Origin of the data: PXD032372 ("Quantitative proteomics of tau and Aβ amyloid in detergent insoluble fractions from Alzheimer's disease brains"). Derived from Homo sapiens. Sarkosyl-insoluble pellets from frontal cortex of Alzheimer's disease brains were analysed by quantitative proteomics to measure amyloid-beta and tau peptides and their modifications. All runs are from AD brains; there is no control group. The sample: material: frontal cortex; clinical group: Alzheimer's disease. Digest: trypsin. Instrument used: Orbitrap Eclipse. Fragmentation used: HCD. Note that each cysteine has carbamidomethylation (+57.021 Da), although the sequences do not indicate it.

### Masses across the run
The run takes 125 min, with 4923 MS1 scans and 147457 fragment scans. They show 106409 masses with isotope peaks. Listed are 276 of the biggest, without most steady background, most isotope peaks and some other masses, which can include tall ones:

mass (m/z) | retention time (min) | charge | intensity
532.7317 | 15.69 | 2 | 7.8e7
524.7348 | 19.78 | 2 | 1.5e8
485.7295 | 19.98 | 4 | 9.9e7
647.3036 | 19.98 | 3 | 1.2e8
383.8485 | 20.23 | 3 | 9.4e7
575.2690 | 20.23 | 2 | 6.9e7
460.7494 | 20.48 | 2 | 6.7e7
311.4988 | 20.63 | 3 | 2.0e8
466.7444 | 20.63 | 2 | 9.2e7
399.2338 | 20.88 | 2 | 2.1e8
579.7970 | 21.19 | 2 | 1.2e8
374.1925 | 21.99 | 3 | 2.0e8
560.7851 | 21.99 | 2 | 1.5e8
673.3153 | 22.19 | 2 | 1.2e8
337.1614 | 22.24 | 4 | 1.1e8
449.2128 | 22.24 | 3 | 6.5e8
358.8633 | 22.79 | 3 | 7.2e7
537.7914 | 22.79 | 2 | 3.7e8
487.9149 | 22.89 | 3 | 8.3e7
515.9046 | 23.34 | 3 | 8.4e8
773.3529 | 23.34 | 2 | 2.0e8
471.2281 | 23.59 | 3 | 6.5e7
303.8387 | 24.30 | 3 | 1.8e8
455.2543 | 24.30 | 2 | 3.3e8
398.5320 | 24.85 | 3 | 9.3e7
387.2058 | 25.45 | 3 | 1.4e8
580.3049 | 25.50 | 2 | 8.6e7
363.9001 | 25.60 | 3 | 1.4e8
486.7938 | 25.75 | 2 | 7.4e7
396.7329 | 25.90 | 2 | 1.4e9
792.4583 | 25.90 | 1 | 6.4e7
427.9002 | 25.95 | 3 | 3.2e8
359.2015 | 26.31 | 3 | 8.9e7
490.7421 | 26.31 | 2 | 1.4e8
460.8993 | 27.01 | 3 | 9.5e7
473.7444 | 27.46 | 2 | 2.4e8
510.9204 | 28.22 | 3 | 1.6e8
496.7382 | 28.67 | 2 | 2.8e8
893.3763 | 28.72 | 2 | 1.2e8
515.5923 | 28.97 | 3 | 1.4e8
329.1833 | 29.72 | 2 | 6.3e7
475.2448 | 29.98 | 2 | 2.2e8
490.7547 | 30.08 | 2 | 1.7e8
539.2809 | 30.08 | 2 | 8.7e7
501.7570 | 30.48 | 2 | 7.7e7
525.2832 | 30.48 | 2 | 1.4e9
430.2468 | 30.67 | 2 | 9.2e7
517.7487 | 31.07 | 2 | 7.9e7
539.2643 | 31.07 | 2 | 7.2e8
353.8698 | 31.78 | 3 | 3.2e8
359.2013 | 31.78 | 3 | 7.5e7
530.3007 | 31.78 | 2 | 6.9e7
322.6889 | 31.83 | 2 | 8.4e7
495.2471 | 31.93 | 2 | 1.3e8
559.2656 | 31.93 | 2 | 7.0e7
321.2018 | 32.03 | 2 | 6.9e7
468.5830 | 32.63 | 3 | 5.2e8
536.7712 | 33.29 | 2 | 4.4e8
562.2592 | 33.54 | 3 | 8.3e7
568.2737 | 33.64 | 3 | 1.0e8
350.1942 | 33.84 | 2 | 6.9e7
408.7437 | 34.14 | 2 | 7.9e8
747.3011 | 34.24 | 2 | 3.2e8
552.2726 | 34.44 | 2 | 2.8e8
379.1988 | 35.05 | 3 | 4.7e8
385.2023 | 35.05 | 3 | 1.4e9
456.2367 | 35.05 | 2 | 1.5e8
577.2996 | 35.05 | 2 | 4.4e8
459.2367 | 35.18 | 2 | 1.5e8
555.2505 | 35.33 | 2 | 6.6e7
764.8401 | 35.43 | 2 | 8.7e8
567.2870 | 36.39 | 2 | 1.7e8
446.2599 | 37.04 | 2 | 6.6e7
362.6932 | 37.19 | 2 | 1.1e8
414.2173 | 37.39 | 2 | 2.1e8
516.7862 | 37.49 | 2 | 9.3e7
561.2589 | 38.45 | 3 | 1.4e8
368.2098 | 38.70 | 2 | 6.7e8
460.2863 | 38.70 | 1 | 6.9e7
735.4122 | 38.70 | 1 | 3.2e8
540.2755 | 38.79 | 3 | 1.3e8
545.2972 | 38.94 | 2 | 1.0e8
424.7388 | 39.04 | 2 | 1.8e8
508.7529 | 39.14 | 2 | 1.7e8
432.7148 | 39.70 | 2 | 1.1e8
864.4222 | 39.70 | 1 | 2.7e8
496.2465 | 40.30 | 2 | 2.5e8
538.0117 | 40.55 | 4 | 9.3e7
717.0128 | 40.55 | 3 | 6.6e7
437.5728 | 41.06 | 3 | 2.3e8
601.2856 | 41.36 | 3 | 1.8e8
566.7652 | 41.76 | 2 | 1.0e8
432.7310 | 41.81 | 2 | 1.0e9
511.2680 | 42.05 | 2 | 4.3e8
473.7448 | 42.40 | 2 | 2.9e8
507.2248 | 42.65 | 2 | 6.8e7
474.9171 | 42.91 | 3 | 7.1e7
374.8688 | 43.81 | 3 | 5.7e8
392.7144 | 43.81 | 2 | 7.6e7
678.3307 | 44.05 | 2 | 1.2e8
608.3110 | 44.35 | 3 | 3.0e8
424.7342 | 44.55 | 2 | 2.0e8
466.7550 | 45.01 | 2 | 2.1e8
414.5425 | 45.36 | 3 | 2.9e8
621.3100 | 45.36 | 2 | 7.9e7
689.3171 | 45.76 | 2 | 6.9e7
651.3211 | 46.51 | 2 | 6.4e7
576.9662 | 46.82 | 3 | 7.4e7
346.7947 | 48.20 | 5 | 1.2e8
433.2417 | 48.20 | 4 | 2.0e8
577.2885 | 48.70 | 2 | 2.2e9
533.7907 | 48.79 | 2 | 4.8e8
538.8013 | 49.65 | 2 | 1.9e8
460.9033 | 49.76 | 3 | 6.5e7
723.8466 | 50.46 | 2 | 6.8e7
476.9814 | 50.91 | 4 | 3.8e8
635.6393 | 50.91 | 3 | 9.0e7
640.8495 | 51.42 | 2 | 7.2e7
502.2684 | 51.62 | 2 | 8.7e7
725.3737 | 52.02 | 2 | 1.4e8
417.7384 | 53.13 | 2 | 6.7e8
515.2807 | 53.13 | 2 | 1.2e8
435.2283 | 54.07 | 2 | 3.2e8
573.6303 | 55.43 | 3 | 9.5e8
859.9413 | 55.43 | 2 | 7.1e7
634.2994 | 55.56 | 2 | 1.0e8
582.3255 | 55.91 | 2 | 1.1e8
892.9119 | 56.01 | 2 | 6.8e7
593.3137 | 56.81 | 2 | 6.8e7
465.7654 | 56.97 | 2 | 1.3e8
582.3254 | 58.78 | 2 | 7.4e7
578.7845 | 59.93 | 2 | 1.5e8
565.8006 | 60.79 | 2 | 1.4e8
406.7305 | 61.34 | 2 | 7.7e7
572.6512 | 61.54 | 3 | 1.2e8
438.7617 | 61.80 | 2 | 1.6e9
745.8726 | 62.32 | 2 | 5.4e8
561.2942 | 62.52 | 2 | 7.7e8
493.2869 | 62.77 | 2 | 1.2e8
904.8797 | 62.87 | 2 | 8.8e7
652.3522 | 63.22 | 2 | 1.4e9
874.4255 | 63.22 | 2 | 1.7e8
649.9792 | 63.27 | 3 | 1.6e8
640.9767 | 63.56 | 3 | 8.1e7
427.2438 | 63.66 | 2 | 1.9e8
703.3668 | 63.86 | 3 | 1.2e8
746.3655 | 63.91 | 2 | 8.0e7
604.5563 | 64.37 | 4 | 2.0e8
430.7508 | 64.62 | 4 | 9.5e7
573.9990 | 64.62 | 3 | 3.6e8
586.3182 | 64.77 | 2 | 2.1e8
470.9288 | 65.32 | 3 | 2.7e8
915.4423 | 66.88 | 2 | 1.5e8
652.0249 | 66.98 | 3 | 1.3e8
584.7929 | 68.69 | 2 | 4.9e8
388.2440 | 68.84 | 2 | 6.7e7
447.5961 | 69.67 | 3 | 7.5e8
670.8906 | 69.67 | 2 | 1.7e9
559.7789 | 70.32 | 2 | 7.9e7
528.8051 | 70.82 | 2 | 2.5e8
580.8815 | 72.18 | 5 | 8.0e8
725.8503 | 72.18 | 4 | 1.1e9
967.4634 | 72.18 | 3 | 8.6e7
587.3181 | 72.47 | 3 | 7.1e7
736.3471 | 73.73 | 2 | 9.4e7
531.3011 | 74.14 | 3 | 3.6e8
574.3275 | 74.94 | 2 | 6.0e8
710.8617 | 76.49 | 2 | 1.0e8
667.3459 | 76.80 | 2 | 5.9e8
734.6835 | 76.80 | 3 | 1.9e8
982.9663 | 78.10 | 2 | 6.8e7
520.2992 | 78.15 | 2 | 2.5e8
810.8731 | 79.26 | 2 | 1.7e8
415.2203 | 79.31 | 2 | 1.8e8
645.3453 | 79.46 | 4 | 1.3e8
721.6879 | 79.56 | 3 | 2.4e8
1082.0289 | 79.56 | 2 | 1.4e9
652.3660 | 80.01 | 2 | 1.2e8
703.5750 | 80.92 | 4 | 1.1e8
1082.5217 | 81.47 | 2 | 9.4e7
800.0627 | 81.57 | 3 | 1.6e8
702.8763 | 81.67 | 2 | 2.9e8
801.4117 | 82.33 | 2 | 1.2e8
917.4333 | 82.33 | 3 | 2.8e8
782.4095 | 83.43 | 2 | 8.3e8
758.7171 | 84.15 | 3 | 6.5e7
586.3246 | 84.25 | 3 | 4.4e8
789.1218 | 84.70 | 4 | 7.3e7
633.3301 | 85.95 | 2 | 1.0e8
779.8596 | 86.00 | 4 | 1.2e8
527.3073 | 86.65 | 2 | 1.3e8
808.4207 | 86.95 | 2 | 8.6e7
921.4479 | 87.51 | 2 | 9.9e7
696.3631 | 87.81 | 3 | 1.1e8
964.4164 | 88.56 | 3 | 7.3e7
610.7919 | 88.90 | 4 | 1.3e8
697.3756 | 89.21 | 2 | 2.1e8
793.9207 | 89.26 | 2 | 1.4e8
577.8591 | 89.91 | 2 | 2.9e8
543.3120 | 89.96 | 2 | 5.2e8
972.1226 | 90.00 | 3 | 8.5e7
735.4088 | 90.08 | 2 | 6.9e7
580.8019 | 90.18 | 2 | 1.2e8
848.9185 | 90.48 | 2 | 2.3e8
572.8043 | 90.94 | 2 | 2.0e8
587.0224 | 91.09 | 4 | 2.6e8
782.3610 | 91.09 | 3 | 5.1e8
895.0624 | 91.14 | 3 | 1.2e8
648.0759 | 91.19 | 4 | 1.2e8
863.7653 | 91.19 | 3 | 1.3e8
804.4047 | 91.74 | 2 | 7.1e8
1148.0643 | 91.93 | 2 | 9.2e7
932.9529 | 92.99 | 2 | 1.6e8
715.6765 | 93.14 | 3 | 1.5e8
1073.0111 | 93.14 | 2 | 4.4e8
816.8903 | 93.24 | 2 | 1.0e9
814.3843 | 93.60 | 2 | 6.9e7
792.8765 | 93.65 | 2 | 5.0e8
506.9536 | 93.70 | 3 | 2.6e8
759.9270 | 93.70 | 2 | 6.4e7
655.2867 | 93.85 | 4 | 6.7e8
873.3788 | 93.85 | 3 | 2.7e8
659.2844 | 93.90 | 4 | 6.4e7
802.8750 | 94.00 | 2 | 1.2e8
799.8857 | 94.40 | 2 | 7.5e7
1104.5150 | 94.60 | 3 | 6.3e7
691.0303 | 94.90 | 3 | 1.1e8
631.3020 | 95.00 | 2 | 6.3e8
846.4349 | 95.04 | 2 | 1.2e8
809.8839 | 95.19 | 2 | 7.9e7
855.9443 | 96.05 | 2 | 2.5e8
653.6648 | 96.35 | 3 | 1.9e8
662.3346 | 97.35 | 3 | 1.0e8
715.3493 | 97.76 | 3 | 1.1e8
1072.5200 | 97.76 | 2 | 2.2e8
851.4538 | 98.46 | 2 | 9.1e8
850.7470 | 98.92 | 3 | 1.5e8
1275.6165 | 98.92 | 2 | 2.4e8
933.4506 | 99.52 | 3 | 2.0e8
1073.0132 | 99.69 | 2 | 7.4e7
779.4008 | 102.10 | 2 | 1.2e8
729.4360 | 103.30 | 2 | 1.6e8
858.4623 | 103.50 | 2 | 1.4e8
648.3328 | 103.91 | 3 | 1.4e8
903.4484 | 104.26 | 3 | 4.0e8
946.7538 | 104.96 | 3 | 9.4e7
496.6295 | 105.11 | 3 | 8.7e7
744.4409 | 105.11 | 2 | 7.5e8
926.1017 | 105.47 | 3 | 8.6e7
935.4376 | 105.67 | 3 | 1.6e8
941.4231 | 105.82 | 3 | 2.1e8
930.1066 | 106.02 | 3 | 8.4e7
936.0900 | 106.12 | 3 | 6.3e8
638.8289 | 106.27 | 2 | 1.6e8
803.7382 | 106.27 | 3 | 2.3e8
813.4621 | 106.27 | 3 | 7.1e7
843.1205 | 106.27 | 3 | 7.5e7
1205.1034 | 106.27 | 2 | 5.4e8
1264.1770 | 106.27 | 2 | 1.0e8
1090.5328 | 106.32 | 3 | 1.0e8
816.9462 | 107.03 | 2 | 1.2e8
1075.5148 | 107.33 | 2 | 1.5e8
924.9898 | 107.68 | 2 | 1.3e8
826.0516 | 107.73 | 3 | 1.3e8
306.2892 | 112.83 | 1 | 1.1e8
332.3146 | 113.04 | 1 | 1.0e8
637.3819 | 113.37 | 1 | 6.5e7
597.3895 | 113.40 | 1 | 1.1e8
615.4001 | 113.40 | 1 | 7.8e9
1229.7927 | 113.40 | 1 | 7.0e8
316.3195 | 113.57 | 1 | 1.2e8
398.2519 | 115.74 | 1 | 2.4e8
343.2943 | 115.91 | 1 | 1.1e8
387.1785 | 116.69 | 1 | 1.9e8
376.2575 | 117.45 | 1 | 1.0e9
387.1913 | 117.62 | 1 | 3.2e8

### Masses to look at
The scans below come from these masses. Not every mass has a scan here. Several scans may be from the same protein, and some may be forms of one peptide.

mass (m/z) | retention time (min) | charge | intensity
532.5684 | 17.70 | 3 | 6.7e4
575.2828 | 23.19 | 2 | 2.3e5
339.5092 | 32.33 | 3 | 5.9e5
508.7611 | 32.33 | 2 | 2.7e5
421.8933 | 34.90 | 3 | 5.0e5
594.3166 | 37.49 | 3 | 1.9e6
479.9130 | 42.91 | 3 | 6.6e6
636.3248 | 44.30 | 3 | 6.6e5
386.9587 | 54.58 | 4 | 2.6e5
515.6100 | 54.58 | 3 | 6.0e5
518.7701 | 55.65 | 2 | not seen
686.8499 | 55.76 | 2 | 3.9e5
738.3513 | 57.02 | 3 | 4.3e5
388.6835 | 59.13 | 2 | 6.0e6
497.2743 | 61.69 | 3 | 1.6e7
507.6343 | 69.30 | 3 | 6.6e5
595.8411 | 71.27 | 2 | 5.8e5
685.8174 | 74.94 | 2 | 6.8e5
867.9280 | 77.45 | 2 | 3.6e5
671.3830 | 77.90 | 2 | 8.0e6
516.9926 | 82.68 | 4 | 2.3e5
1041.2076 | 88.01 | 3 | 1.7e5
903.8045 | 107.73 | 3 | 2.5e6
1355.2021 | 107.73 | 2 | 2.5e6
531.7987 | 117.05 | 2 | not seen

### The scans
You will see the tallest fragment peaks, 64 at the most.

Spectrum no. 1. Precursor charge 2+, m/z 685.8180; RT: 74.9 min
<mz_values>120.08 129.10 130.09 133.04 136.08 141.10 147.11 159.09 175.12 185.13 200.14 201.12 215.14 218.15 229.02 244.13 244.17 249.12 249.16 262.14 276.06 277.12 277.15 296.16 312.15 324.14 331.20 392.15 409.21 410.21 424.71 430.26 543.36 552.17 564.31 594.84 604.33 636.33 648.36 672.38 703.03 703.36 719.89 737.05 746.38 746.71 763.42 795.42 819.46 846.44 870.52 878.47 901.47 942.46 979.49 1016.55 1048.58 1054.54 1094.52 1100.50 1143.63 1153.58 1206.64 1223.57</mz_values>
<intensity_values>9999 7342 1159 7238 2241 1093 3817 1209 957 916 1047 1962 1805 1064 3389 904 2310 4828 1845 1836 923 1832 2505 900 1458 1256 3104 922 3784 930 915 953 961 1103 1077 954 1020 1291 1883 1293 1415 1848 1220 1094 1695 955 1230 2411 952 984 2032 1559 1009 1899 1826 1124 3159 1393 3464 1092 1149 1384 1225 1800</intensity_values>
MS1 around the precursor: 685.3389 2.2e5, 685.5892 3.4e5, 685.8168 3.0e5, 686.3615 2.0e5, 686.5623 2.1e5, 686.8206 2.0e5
Peptide: FEDCFEIVSPK
How sure: very high
Explained peaks:
120.08 imm F
129.10 y1-H2O
130.09 y1-NH3
133.04 imm C(cam)
147.11 y1
244.17 y2
249.12 a2
277.12 b2
331.20 y3
392.15 b3
430.26 y4
543.36 y5
552.17 b4
672.38 y6
819.46 y7
979.49 y8
1094.52 y9
1223.57 y10

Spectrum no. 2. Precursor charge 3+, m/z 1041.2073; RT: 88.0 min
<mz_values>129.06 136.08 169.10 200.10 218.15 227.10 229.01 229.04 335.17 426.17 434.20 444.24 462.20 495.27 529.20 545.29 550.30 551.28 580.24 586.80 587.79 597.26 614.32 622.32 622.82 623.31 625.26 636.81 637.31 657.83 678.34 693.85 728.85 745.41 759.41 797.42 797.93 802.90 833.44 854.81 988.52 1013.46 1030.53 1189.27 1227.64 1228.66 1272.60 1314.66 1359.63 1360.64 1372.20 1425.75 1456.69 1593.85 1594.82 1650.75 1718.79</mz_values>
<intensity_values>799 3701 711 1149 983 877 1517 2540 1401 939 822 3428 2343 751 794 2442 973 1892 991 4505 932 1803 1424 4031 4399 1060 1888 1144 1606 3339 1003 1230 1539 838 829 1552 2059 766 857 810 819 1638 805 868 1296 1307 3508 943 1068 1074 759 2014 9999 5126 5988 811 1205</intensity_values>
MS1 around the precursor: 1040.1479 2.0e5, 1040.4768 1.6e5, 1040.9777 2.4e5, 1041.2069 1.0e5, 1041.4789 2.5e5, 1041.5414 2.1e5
Peptide: SPPGPLEPSPAAAAAAAAPAPTPAASAAAAAATAGAR selected as M+1
How sure: low
Explained peaks:
614.32 y15^2+
678.34 b7
759.41 y9
797.42 y19^2+
797.93 y19^2+ isotope
988.52 y12
1030.53 b11
1227.64 y15
1314.66 b15
1425.75 y17
1593.85 y19

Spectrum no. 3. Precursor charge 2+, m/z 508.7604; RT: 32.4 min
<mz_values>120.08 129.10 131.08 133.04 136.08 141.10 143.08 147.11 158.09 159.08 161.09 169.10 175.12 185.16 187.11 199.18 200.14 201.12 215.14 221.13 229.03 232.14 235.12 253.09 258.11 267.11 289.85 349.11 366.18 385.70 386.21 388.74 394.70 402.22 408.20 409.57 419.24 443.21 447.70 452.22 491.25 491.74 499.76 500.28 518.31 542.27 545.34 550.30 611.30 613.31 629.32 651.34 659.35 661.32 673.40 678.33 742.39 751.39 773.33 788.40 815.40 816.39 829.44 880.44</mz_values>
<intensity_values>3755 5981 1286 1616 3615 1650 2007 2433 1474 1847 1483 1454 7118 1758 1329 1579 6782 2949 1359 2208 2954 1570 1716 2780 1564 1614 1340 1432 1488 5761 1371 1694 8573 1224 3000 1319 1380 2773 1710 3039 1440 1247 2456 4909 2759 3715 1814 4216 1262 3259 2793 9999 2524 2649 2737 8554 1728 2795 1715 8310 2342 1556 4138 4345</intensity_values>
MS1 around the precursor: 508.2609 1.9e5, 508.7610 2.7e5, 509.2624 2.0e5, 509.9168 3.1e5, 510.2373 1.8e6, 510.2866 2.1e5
Peptide: LDHTEVFR
How sure: high
Explained peaks:
120.08 imm F
158.09 y1-NH3
175.12 y1
201.12 a2
366.18 b3
385.70 y6-H2O^2+
394.70 y6^2+
443.21 y7-H2O^2+
452.22 y7^2+
499.76 prec-H2O^2+
550.30 y4
651.34 y5
788.40 y6

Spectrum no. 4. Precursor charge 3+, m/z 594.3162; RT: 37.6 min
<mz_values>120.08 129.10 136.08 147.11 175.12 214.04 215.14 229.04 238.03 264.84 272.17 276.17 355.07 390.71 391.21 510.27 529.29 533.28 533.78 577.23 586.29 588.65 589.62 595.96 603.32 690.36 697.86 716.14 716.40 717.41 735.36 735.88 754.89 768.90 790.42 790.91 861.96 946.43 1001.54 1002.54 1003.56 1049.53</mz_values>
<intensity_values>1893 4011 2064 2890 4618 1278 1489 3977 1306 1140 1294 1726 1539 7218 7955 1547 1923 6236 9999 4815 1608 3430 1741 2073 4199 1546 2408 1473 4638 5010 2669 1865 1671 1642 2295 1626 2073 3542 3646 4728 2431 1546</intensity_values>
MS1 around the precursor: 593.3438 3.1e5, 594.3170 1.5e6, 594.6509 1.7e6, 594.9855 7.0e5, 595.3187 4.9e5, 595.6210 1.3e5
Peptide: unknown

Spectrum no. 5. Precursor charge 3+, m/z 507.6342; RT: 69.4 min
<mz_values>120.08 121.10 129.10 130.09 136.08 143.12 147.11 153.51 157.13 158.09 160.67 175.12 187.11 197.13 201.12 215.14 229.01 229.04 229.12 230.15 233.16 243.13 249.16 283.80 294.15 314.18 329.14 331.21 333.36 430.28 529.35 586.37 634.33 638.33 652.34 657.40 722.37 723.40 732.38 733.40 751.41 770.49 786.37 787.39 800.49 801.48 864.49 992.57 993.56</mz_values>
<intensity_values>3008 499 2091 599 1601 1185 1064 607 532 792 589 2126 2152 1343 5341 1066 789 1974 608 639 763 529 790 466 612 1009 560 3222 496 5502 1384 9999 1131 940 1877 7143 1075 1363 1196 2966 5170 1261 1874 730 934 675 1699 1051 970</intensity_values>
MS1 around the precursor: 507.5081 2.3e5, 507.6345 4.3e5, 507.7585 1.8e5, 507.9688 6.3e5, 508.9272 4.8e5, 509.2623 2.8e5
Peptide: IGIHSGSVLAGVVGVR
How sure: very high
Explained peaks:
143.12 a2
158.09 y1-NH3
175.12 y1
187.11 internal SV
314.18 y3-NH3
331.21 y3
430.28 y4
529.35 y5
586.37 y6
634.33 b7-H2O
652.34 b7
657.40 y7
733.40 b8-H2O
751.41 b8
770.49 y8
864.49 b9

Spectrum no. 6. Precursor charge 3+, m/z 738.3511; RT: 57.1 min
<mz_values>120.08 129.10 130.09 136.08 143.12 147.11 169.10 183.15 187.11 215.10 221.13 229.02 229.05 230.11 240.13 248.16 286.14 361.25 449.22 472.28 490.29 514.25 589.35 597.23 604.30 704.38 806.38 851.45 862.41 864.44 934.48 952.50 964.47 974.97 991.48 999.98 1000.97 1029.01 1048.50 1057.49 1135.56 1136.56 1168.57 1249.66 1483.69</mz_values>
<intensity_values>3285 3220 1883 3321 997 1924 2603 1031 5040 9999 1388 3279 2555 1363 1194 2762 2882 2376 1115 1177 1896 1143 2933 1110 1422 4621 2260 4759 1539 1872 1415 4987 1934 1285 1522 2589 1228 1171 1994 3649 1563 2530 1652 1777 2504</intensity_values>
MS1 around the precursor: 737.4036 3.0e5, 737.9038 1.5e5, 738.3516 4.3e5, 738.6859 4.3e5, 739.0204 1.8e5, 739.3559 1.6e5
Peptide: VDASTQKGEESETFDVELTK
How sure: very high
Explained peaks:
120.08 imm F
129.10 y1-H2O
130.09 y1-NH3
147.11 y1
187.11 a2
215.10 b2
248.16 y2
286.14 b3
361.25 y3
472.28 y4-H2O
490.29 y4
589.35 y5
704.38 y6
806.38 y14^2+
851.45 y7
934.48 y8-H2O
952.50 y8
964.47 y17^2+
991.48 y18-NH3^2+
999.98 y18^2+
1048.50 y19-H2O^2+
1057.49 y19^2+
1168.57 y10
1483.69 y13

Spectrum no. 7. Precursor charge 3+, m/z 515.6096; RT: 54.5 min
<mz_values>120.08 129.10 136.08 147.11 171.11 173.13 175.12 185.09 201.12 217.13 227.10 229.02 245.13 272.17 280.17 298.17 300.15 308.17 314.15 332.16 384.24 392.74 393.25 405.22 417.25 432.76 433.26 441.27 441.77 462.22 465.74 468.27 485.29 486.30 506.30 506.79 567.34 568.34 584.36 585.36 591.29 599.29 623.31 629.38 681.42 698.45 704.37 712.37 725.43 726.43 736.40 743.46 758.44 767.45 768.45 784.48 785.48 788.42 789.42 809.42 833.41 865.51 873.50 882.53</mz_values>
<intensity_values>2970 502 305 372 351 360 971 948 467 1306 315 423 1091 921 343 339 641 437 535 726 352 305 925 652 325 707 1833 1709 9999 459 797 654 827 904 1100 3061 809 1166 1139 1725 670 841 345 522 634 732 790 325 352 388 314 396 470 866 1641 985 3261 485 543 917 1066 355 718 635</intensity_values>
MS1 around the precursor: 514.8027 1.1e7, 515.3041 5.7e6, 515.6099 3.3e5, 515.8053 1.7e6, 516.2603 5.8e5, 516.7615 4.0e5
Peptide: GLHLSDIPIHDATR
How sure: high
Explained peaks:
171.11 b2
175.12 y1
300.15 y5^2+
308.17 b3
405.22 y7^2+
462.22 y4
599.29 y5
623.31 b6
712.37 y6
736.40 b7
809.42 y7

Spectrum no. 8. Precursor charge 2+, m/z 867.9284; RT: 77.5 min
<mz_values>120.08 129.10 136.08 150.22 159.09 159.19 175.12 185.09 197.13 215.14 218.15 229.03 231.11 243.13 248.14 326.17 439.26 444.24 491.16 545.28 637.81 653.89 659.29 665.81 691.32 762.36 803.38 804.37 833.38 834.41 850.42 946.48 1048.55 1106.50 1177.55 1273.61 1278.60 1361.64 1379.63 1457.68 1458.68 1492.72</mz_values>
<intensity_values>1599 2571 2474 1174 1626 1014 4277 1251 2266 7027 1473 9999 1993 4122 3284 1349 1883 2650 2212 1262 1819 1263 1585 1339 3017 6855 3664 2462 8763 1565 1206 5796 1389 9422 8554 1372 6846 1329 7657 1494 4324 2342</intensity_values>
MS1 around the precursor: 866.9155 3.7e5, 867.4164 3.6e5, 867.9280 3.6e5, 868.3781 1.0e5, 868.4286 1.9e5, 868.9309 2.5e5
Peptide: EILTTACLAAQCIDR
How sure: very high
Explained peaks:
175.12 y1
215.14 a2
243.13 b2
439.26 b4-H2O
691.32 y5
762.36 y6
833.38 y7
946.48 y8
1106.50 y9
1177.55 y10
1278.60 y11
1361.64 y12-H2O
1379.63 y12
1492.72 y13

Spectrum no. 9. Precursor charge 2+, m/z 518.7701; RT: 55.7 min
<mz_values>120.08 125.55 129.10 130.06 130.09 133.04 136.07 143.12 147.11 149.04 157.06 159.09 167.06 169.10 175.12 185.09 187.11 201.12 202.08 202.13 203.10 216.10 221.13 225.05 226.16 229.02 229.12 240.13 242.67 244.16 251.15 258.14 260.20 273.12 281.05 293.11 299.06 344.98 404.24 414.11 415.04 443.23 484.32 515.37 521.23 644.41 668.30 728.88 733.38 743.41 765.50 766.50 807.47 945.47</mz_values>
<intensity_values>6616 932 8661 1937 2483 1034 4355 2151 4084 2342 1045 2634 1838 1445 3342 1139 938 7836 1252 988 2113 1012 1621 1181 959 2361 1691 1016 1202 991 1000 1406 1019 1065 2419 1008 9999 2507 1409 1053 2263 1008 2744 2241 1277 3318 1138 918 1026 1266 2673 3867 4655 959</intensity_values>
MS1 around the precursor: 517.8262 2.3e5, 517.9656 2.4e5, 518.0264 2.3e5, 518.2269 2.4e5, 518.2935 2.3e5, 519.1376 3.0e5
Peptide: no reliable match

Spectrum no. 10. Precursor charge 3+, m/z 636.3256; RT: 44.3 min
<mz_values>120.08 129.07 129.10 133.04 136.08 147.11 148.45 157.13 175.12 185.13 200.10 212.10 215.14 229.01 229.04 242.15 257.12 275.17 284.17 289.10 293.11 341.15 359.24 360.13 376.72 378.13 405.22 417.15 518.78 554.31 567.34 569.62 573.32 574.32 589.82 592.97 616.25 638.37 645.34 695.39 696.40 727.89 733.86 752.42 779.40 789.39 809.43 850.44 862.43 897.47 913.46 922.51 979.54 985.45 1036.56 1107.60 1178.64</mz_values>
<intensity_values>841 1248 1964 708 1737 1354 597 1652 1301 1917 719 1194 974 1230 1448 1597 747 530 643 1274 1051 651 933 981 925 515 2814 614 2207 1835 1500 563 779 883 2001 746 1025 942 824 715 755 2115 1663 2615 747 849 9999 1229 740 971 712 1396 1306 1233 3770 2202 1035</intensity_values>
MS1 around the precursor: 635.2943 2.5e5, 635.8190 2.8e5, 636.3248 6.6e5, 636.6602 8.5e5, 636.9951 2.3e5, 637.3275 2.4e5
Peptide: LAGAQCQAAGGLGGGAAHALR
How sure: very high
Explained peaks:
129.07 internal AG
133.04 imm C(cam)
157.13 a2
175.12 y1
185.13 b2
200.10 internal AQ
242.15 b3
257.12 internal GAQ
284.17 y5^2+
289.10 internal QC
359.24 y3
360.13 internal AQC
376.72 y8^2+
405.22 y9^2+
417.15 internal QCQ
518.78 y12^2+
554.31 y13^2+
567.34 y5
589.82 y14^2+
638.37 y6
645.34 y15-NH3^2+
695.39 y7
733.86 y16^2+
752.42 y8
789.39 y17-NH3^2+
809.43 y9
979.54 y11
985.45 b11
1036.56 y12
1107.60 y13
1178.64 y14

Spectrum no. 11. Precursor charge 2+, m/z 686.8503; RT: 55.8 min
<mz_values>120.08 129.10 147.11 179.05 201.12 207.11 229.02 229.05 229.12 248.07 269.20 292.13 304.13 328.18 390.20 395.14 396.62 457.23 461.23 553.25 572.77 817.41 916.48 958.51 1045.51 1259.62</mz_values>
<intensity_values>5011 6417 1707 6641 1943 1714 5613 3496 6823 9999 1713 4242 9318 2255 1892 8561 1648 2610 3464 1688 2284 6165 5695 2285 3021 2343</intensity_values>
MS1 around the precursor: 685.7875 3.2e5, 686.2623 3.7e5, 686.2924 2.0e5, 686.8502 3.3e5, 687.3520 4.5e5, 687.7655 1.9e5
Peptide: LDVEVEQVANEK
How sure: very high
Explained peaks:
129.10 y1-H2O
147.11 y1
201.12 a2
229.12 b2
328.18 b3
390.20 y3
457.23 b4
461.23 y4
817.41 y7
916.48 y8
1045.51 y9
1259.62 y11

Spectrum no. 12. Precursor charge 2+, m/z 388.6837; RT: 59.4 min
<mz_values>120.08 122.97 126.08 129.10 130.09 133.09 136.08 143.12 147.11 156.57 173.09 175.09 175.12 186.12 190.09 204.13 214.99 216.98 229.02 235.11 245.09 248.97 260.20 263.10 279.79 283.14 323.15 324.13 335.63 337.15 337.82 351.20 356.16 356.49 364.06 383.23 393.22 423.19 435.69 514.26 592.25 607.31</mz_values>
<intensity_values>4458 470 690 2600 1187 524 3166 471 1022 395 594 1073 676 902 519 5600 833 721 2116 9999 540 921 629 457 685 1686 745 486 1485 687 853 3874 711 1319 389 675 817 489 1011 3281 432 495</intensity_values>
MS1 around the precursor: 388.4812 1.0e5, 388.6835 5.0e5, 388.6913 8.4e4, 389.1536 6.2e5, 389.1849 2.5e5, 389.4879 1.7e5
Peptide: unknown

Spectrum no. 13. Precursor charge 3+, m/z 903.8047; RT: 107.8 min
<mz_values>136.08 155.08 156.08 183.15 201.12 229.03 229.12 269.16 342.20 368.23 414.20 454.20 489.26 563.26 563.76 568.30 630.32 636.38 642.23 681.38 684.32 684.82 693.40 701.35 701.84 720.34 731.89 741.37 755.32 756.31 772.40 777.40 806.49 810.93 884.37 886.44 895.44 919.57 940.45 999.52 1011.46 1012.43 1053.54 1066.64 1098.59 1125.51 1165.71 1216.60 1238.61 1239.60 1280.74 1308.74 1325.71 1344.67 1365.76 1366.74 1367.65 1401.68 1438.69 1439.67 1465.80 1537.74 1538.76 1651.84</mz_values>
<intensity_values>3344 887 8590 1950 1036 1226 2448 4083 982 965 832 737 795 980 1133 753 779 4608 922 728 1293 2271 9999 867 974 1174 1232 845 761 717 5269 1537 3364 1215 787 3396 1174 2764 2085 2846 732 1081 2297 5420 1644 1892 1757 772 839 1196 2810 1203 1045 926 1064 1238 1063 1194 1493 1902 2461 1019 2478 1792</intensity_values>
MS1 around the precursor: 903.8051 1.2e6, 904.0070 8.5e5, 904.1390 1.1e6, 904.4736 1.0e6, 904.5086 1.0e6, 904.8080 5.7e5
Peptide: FPQYLQYLYQGPIVLNPWDQVK
How sure: very high
Explained peaks:
136.08 imm Y
489.26 y4
630.32 internal PQYLQ
772.40 y6
777.40 b6
886.44 y7
940.45 b7
999.52 y8
1053.54 b8
1098.59 y9
1216.60 b9
1308.74 y11
1344.67 b10
1365.76 y12
1401.68 b11
Probable co-eluting peptide: DLLGQDVFLIGPPGPLR (2+), giving b2 229.12, b3 342.20, y6 636.38, y7 693.40, b7 741.37, y8 806.49, y9 919.57, y10 1066.64, y11 1165.71, y12 1280.74, y14 1465.80

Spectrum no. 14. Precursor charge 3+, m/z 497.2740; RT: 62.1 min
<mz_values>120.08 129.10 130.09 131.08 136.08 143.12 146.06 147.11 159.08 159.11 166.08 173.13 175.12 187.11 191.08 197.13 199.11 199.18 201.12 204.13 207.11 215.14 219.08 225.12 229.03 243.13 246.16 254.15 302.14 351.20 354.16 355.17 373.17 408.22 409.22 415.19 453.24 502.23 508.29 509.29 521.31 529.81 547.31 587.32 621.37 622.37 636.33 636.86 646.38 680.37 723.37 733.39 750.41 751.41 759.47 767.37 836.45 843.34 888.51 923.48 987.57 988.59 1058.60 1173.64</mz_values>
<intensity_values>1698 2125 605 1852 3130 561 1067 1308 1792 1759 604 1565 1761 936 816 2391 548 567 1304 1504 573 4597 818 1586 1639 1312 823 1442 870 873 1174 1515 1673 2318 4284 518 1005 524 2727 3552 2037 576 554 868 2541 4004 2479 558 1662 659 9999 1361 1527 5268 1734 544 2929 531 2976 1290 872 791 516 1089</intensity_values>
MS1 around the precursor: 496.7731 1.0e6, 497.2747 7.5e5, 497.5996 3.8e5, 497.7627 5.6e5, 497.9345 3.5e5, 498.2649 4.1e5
Peptide: no reliable match
Seems to contain ions of: ASLSDIGFGK (2+), giving y1 147.11, b2 159.08, y2 204.13, y3 351.20, y4 408.22, y5 521.31, y6 636.33, y7 723.37, y8 836.45, y9 923.48

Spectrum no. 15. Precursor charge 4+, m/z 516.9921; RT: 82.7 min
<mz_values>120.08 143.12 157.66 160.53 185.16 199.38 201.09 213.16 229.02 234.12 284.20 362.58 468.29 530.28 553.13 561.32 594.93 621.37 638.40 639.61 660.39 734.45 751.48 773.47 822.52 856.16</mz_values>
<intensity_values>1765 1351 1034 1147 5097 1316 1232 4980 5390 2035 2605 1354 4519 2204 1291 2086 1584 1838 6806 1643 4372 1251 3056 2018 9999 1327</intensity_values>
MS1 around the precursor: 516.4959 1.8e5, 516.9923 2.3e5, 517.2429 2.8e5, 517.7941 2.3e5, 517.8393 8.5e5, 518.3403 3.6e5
Peptide: no peptide assigned
Seems to contain ions of: VIALGLPVPR (2+), giving b2 213.16, b3 284.20, y4 468.29, y6 638.40, y7 751.48, y8 822.52

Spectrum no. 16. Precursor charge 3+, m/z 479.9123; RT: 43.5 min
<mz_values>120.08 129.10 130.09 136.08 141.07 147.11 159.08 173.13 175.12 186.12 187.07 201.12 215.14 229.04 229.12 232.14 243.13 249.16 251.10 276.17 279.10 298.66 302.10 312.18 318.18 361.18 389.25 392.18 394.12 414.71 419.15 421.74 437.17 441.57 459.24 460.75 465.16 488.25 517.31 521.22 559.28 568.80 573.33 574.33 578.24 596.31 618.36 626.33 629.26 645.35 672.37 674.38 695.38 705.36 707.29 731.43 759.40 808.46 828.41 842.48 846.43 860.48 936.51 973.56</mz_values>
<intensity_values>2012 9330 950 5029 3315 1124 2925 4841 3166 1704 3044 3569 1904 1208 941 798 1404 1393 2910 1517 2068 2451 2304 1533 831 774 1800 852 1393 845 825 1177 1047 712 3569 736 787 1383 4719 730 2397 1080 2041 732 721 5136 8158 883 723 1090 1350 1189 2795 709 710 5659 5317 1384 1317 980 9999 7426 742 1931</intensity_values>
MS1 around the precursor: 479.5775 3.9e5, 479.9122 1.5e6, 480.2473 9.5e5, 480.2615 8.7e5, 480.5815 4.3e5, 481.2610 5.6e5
Peptide: ADDYIEITGAGGKK
How sure: very high
Explained peaks:
129.10 y1-H2O
130.09 y1-NH3
136.08 imm Y
147.11 y1
159.08 a2
187.07 b2
302.10 b3
389.25 y4
392.18 internal DYI
394.12 internal DDY
421.74 y9-H2O^2+
437.17 a4
465.16 b4
517.31 y6
521.22 internal DYIE
578.24 b5
618.36 y7
626.33 y12^2+
707.29 b6
842.48 y9-H2O
860.48 y9
973.56 y10

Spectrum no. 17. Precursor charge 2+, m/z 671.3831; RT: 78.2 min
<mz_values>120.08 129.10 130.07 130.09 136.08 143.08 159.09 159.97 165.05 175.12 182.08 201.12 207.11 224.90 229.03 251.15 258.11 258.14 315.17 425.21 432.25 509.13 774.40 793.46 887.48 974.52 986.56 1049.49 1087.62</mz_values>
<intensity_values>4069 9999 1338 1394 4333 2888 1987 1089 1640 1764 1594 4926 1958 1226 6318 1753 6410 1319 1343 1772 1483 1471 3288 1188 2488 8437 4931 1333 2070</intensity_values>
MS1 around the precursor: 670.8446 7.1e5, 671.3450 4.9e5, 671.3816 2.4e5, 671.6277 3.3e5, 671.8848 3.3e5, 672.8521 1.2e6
Peptide: no peptide assigned

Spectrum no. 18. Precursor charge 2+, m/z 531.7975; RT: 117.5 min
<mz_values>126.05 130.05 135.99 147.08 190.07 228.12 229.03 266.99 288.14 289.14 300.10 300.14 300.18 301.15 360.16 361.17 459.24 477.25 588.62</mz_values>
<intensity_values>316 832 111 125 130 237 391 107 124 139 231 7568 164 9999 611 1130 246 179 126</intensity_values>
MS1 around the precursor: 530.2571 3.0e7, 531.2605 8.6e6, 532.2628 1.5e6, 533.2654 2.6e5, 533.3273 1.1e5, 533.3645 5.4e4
Peptide: unknown

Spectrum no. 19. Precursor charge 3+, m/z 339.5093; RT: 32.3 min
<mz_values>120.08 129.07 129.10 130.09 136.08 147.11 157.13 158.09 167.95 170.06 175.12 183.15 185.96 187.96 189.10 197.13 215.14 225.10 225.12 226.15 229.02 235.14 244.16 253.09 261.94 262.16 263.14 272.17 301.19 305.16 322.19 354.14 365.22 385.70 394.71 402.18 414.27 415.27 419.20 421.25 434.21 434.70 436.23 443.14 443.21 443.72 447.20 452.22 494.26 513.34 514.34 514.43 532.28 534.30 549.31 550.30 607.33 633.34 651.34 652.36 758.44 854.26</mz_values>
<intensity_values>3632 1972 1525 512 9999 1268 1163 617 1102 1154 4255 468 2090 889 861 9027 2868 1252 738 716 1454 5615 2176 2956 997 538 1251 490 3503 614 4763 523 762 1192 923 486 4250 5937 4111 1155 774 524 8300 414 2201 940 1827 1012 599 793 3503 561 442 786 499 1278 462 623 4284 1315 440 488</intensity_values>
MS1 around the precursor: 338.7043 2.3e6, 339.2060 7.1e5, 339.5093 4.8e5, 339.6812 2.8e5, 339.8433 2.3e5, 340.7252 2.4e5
The same neutral mass as scan 3, in a different charge state and at about the same time. Shared peaks include that scan's y1, y4, y5, y6^2+ and y7^2+.
Peptide: LDHTEVFR
How sure: very high
Explained peaks:
120.08 imm F
158.09 y1-NH3
175.12 y1
305.16 y2-NH3
322.19 y2
354.14 internal DHT
385.70 y6-H2O^2+
394.71 y6^2+
421.25 y3
443.21 y7-H2O^2+
452.22 y7^2+
532.28 y4-H2O
550.30 y4
633.34 y5-H2O
651.34 y5

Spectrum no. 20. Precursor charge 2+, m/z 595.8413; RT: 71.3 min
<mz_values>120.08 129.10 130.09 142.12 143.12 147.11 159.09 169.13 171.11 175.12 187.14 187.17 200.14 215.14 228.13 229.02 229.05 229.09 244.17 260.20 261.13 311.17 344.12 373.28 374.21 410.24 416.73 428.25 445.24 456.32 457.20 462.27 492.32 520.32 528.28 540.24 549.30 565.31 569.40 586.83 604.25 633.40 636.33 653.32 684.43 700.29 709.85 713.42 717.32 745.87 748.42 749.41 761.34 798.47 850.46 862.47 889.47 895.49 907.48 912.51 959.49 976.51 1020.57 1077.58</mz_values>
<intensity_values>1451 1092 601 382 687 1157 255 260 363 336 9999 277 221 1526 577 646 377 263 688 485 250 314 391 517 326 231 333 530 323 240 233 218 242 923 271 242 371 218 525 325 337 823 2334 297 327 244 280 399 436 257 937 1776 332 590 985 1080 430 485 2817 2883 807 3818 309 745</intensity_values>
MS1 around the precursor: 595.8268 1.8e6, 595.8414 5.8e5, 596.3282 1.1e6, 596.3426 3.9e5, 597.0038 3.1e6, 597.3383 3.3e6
Peptide: LGLGTLSSSLSR
How sure: very high
Explained peaks:
143.12 a2
171.11 b2
175.12 y1
228.13 internal GLG
416.73 y8-H2O^2+
445.24 y4-NH3
462.27 y4
549.30 y5
586.83 prec-H2O^2+
636.33 y6
749.41 y7
850.46 y8
889.47 y9-H2O
907.48 y9
1020.57 y10
1077.58 y11
Probable co-eluting peptide: TLNNDIM[Oxidation]LIK (2+), giving y1 147.11, b2 215.14, y2 260.20, y3 373.28, y4 520.32, y5 633.40, y6 748.42, y7 862.47, y8 976.51

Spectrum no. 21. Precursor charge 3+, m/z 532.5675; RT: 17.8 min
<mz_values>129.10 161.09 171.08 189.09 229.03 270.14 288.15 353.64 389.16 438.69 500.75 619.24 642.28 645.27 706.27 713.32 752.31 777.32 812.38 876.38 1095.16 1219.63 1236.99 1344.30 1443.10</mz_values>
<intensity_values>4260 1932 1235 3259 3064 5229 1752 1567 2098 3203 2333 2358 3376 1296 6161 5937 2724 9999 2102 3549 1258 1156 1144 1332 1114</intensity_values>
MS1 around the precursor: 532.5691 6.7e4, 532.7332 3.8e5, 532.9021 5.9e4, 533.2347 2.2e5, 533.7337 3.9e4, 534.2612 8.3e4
Peptide: not identified
Seems to contain ions of: STVASCM[Oxidation]HR (2+), giving b2 189.09, b3 288.15, y4 619.24, y5 706.27, y6 777.32, y7 876.38

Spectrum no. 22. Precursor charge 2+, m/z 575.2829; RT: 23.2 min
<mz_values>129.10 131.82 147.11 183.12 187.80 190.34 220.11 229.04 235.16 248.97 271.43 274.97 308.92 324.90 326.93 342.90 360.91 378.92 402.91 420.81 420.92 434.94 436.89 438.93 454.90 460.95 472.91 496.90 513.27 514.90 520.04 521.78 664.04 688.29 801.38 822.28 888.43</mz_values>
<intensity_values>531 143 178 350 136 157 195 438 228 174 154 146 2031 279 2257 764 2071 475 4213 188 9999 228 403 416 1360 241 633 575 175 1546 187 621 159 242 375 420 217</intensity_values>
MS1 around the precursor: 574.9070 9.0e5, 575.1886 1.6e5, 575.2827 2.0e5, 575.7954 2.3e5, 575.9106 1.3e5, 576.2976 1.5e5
Peptide: unidentified

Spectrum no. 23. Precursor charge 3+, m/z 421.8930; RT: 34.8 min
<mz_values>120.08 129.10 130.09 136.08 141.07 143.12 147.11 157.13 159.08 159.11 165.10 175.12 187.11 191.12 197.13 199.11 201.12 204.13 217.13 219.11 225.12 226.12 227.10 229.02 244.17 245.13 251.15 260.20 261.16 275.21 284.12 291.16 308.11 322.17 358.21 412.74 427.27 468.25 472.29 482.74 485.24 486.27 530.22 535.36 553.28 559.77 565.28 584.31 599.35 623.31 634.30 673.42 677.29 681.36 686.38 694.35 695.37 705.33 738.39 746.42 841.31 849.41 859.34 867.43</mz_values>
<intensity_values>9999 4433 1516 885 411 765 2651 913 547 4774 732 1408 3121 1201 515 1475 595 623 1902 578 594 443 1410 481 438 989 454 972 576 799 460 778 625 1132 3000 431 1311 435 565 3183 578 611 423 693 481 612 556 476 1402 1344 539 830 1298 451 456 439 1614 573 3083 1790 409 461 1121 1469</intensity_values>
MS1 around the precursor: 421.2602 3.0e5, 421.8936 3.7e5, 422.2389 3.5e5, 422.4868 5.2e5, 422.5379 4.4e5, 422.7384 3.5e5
Peptide: SVLPEGPVGHSGK
How sure: very high
Explained peaks:
129.10 y1-H2O
130.09 y1-NH3
147.11 y1
159.11 a2
187.11 b2
204.13 y2
284.12 internal PEG
291.16 y3
322.17 y10^3+
482.74 y10^2+
485.24 y5
584.31 y6
681.36 y7
738.39 y8
849.41 y9-H2O
867.43 y9

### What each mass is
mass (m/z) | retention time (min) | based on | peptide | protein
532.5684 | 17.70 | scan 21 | unlabelled | -
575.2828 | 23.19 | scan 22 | unlabelled | -
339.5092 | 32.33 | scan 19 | LDHTEVFR | SBF1
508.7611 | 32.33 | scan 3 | LDHTEVFR | SBF1
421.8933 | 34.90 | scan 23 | SVLPEGPVGHSGK | MPDZ
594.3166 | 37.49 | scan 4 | unlabelled | -
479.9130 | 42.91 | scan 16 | ADDYIEITGAGGKK | SAMHD1
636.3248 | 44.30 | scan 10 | LAGAQCQAAGGLGGGAAHALR | NEUROD2
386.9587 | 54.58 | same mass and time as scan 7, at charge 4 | GLHLSDIPIHDATR | GUCY1A2
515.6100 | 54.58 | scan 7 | GLHLSDIPIHDATR | GUCY1A2
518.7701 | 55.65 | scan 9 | unlabelled | -
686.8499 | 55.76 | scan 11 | LDVEVEQVANEK | GUCY1A2
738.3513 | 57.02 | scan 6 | VDASTQKGEESETFDVELTK | MPDZ
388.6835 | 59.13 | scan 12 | unlabelled | -
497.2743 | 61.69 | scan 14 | unlabelled | -
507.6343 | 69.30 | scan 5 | IGIHSGSVLAGVVGVR | GUCY1A2
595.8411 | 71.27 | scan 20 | LGLGTLSSSLSR | SBF1
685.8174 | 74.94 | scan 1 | FEDCFEIVSPK | GUCY1A2
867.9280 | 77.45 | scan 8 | EILTTACLAAQCIDR | MTMR9
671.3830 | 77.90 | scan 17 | unlabelled | -
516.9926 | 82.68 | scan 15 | unlabelled | -
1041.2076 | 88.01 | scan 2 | SPPGPLEPSPAAAAAAAAPAPTPAASAAAAAATAGAR selected as M+1 (uncertain) | GUCY1A2, if the peptide is right
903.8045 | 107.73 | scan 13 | FPQYLQYLYQGPIVLNPWDQVK | CSN1S2 of Bos taurus, a contaminant
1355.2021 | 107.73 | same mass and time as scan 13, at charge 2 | FPQYLQYLYQGPIVLNPWDQVK | CSN1S2 of Bos taurus, a contaminant
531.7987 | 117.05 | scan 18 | unlabelled | -

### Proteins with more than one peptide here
- Scans 1, 5, 7 and 11: 4 peptides of Guanylate cyclase soluble subunit alpha-2 (GUCY1A2, P33402). These scans cover residues 264-275, 360-370, 437-450 and 615-630 of its 732 residues. Scan 2 may belong here too.
- Scans 3, 19 and 20: 2 peptides of Myotubularin-related protein 5 (SBF1, O95248). These scans cover residues 140-147 and 1134-1145 of its 1868 residues.
- Scans 6 and 23: 2 peptides of Multiple PDZ domain protein (MPDZ, O75970). These scans cover residues 363-382 and 580-592 of its 2070 residues.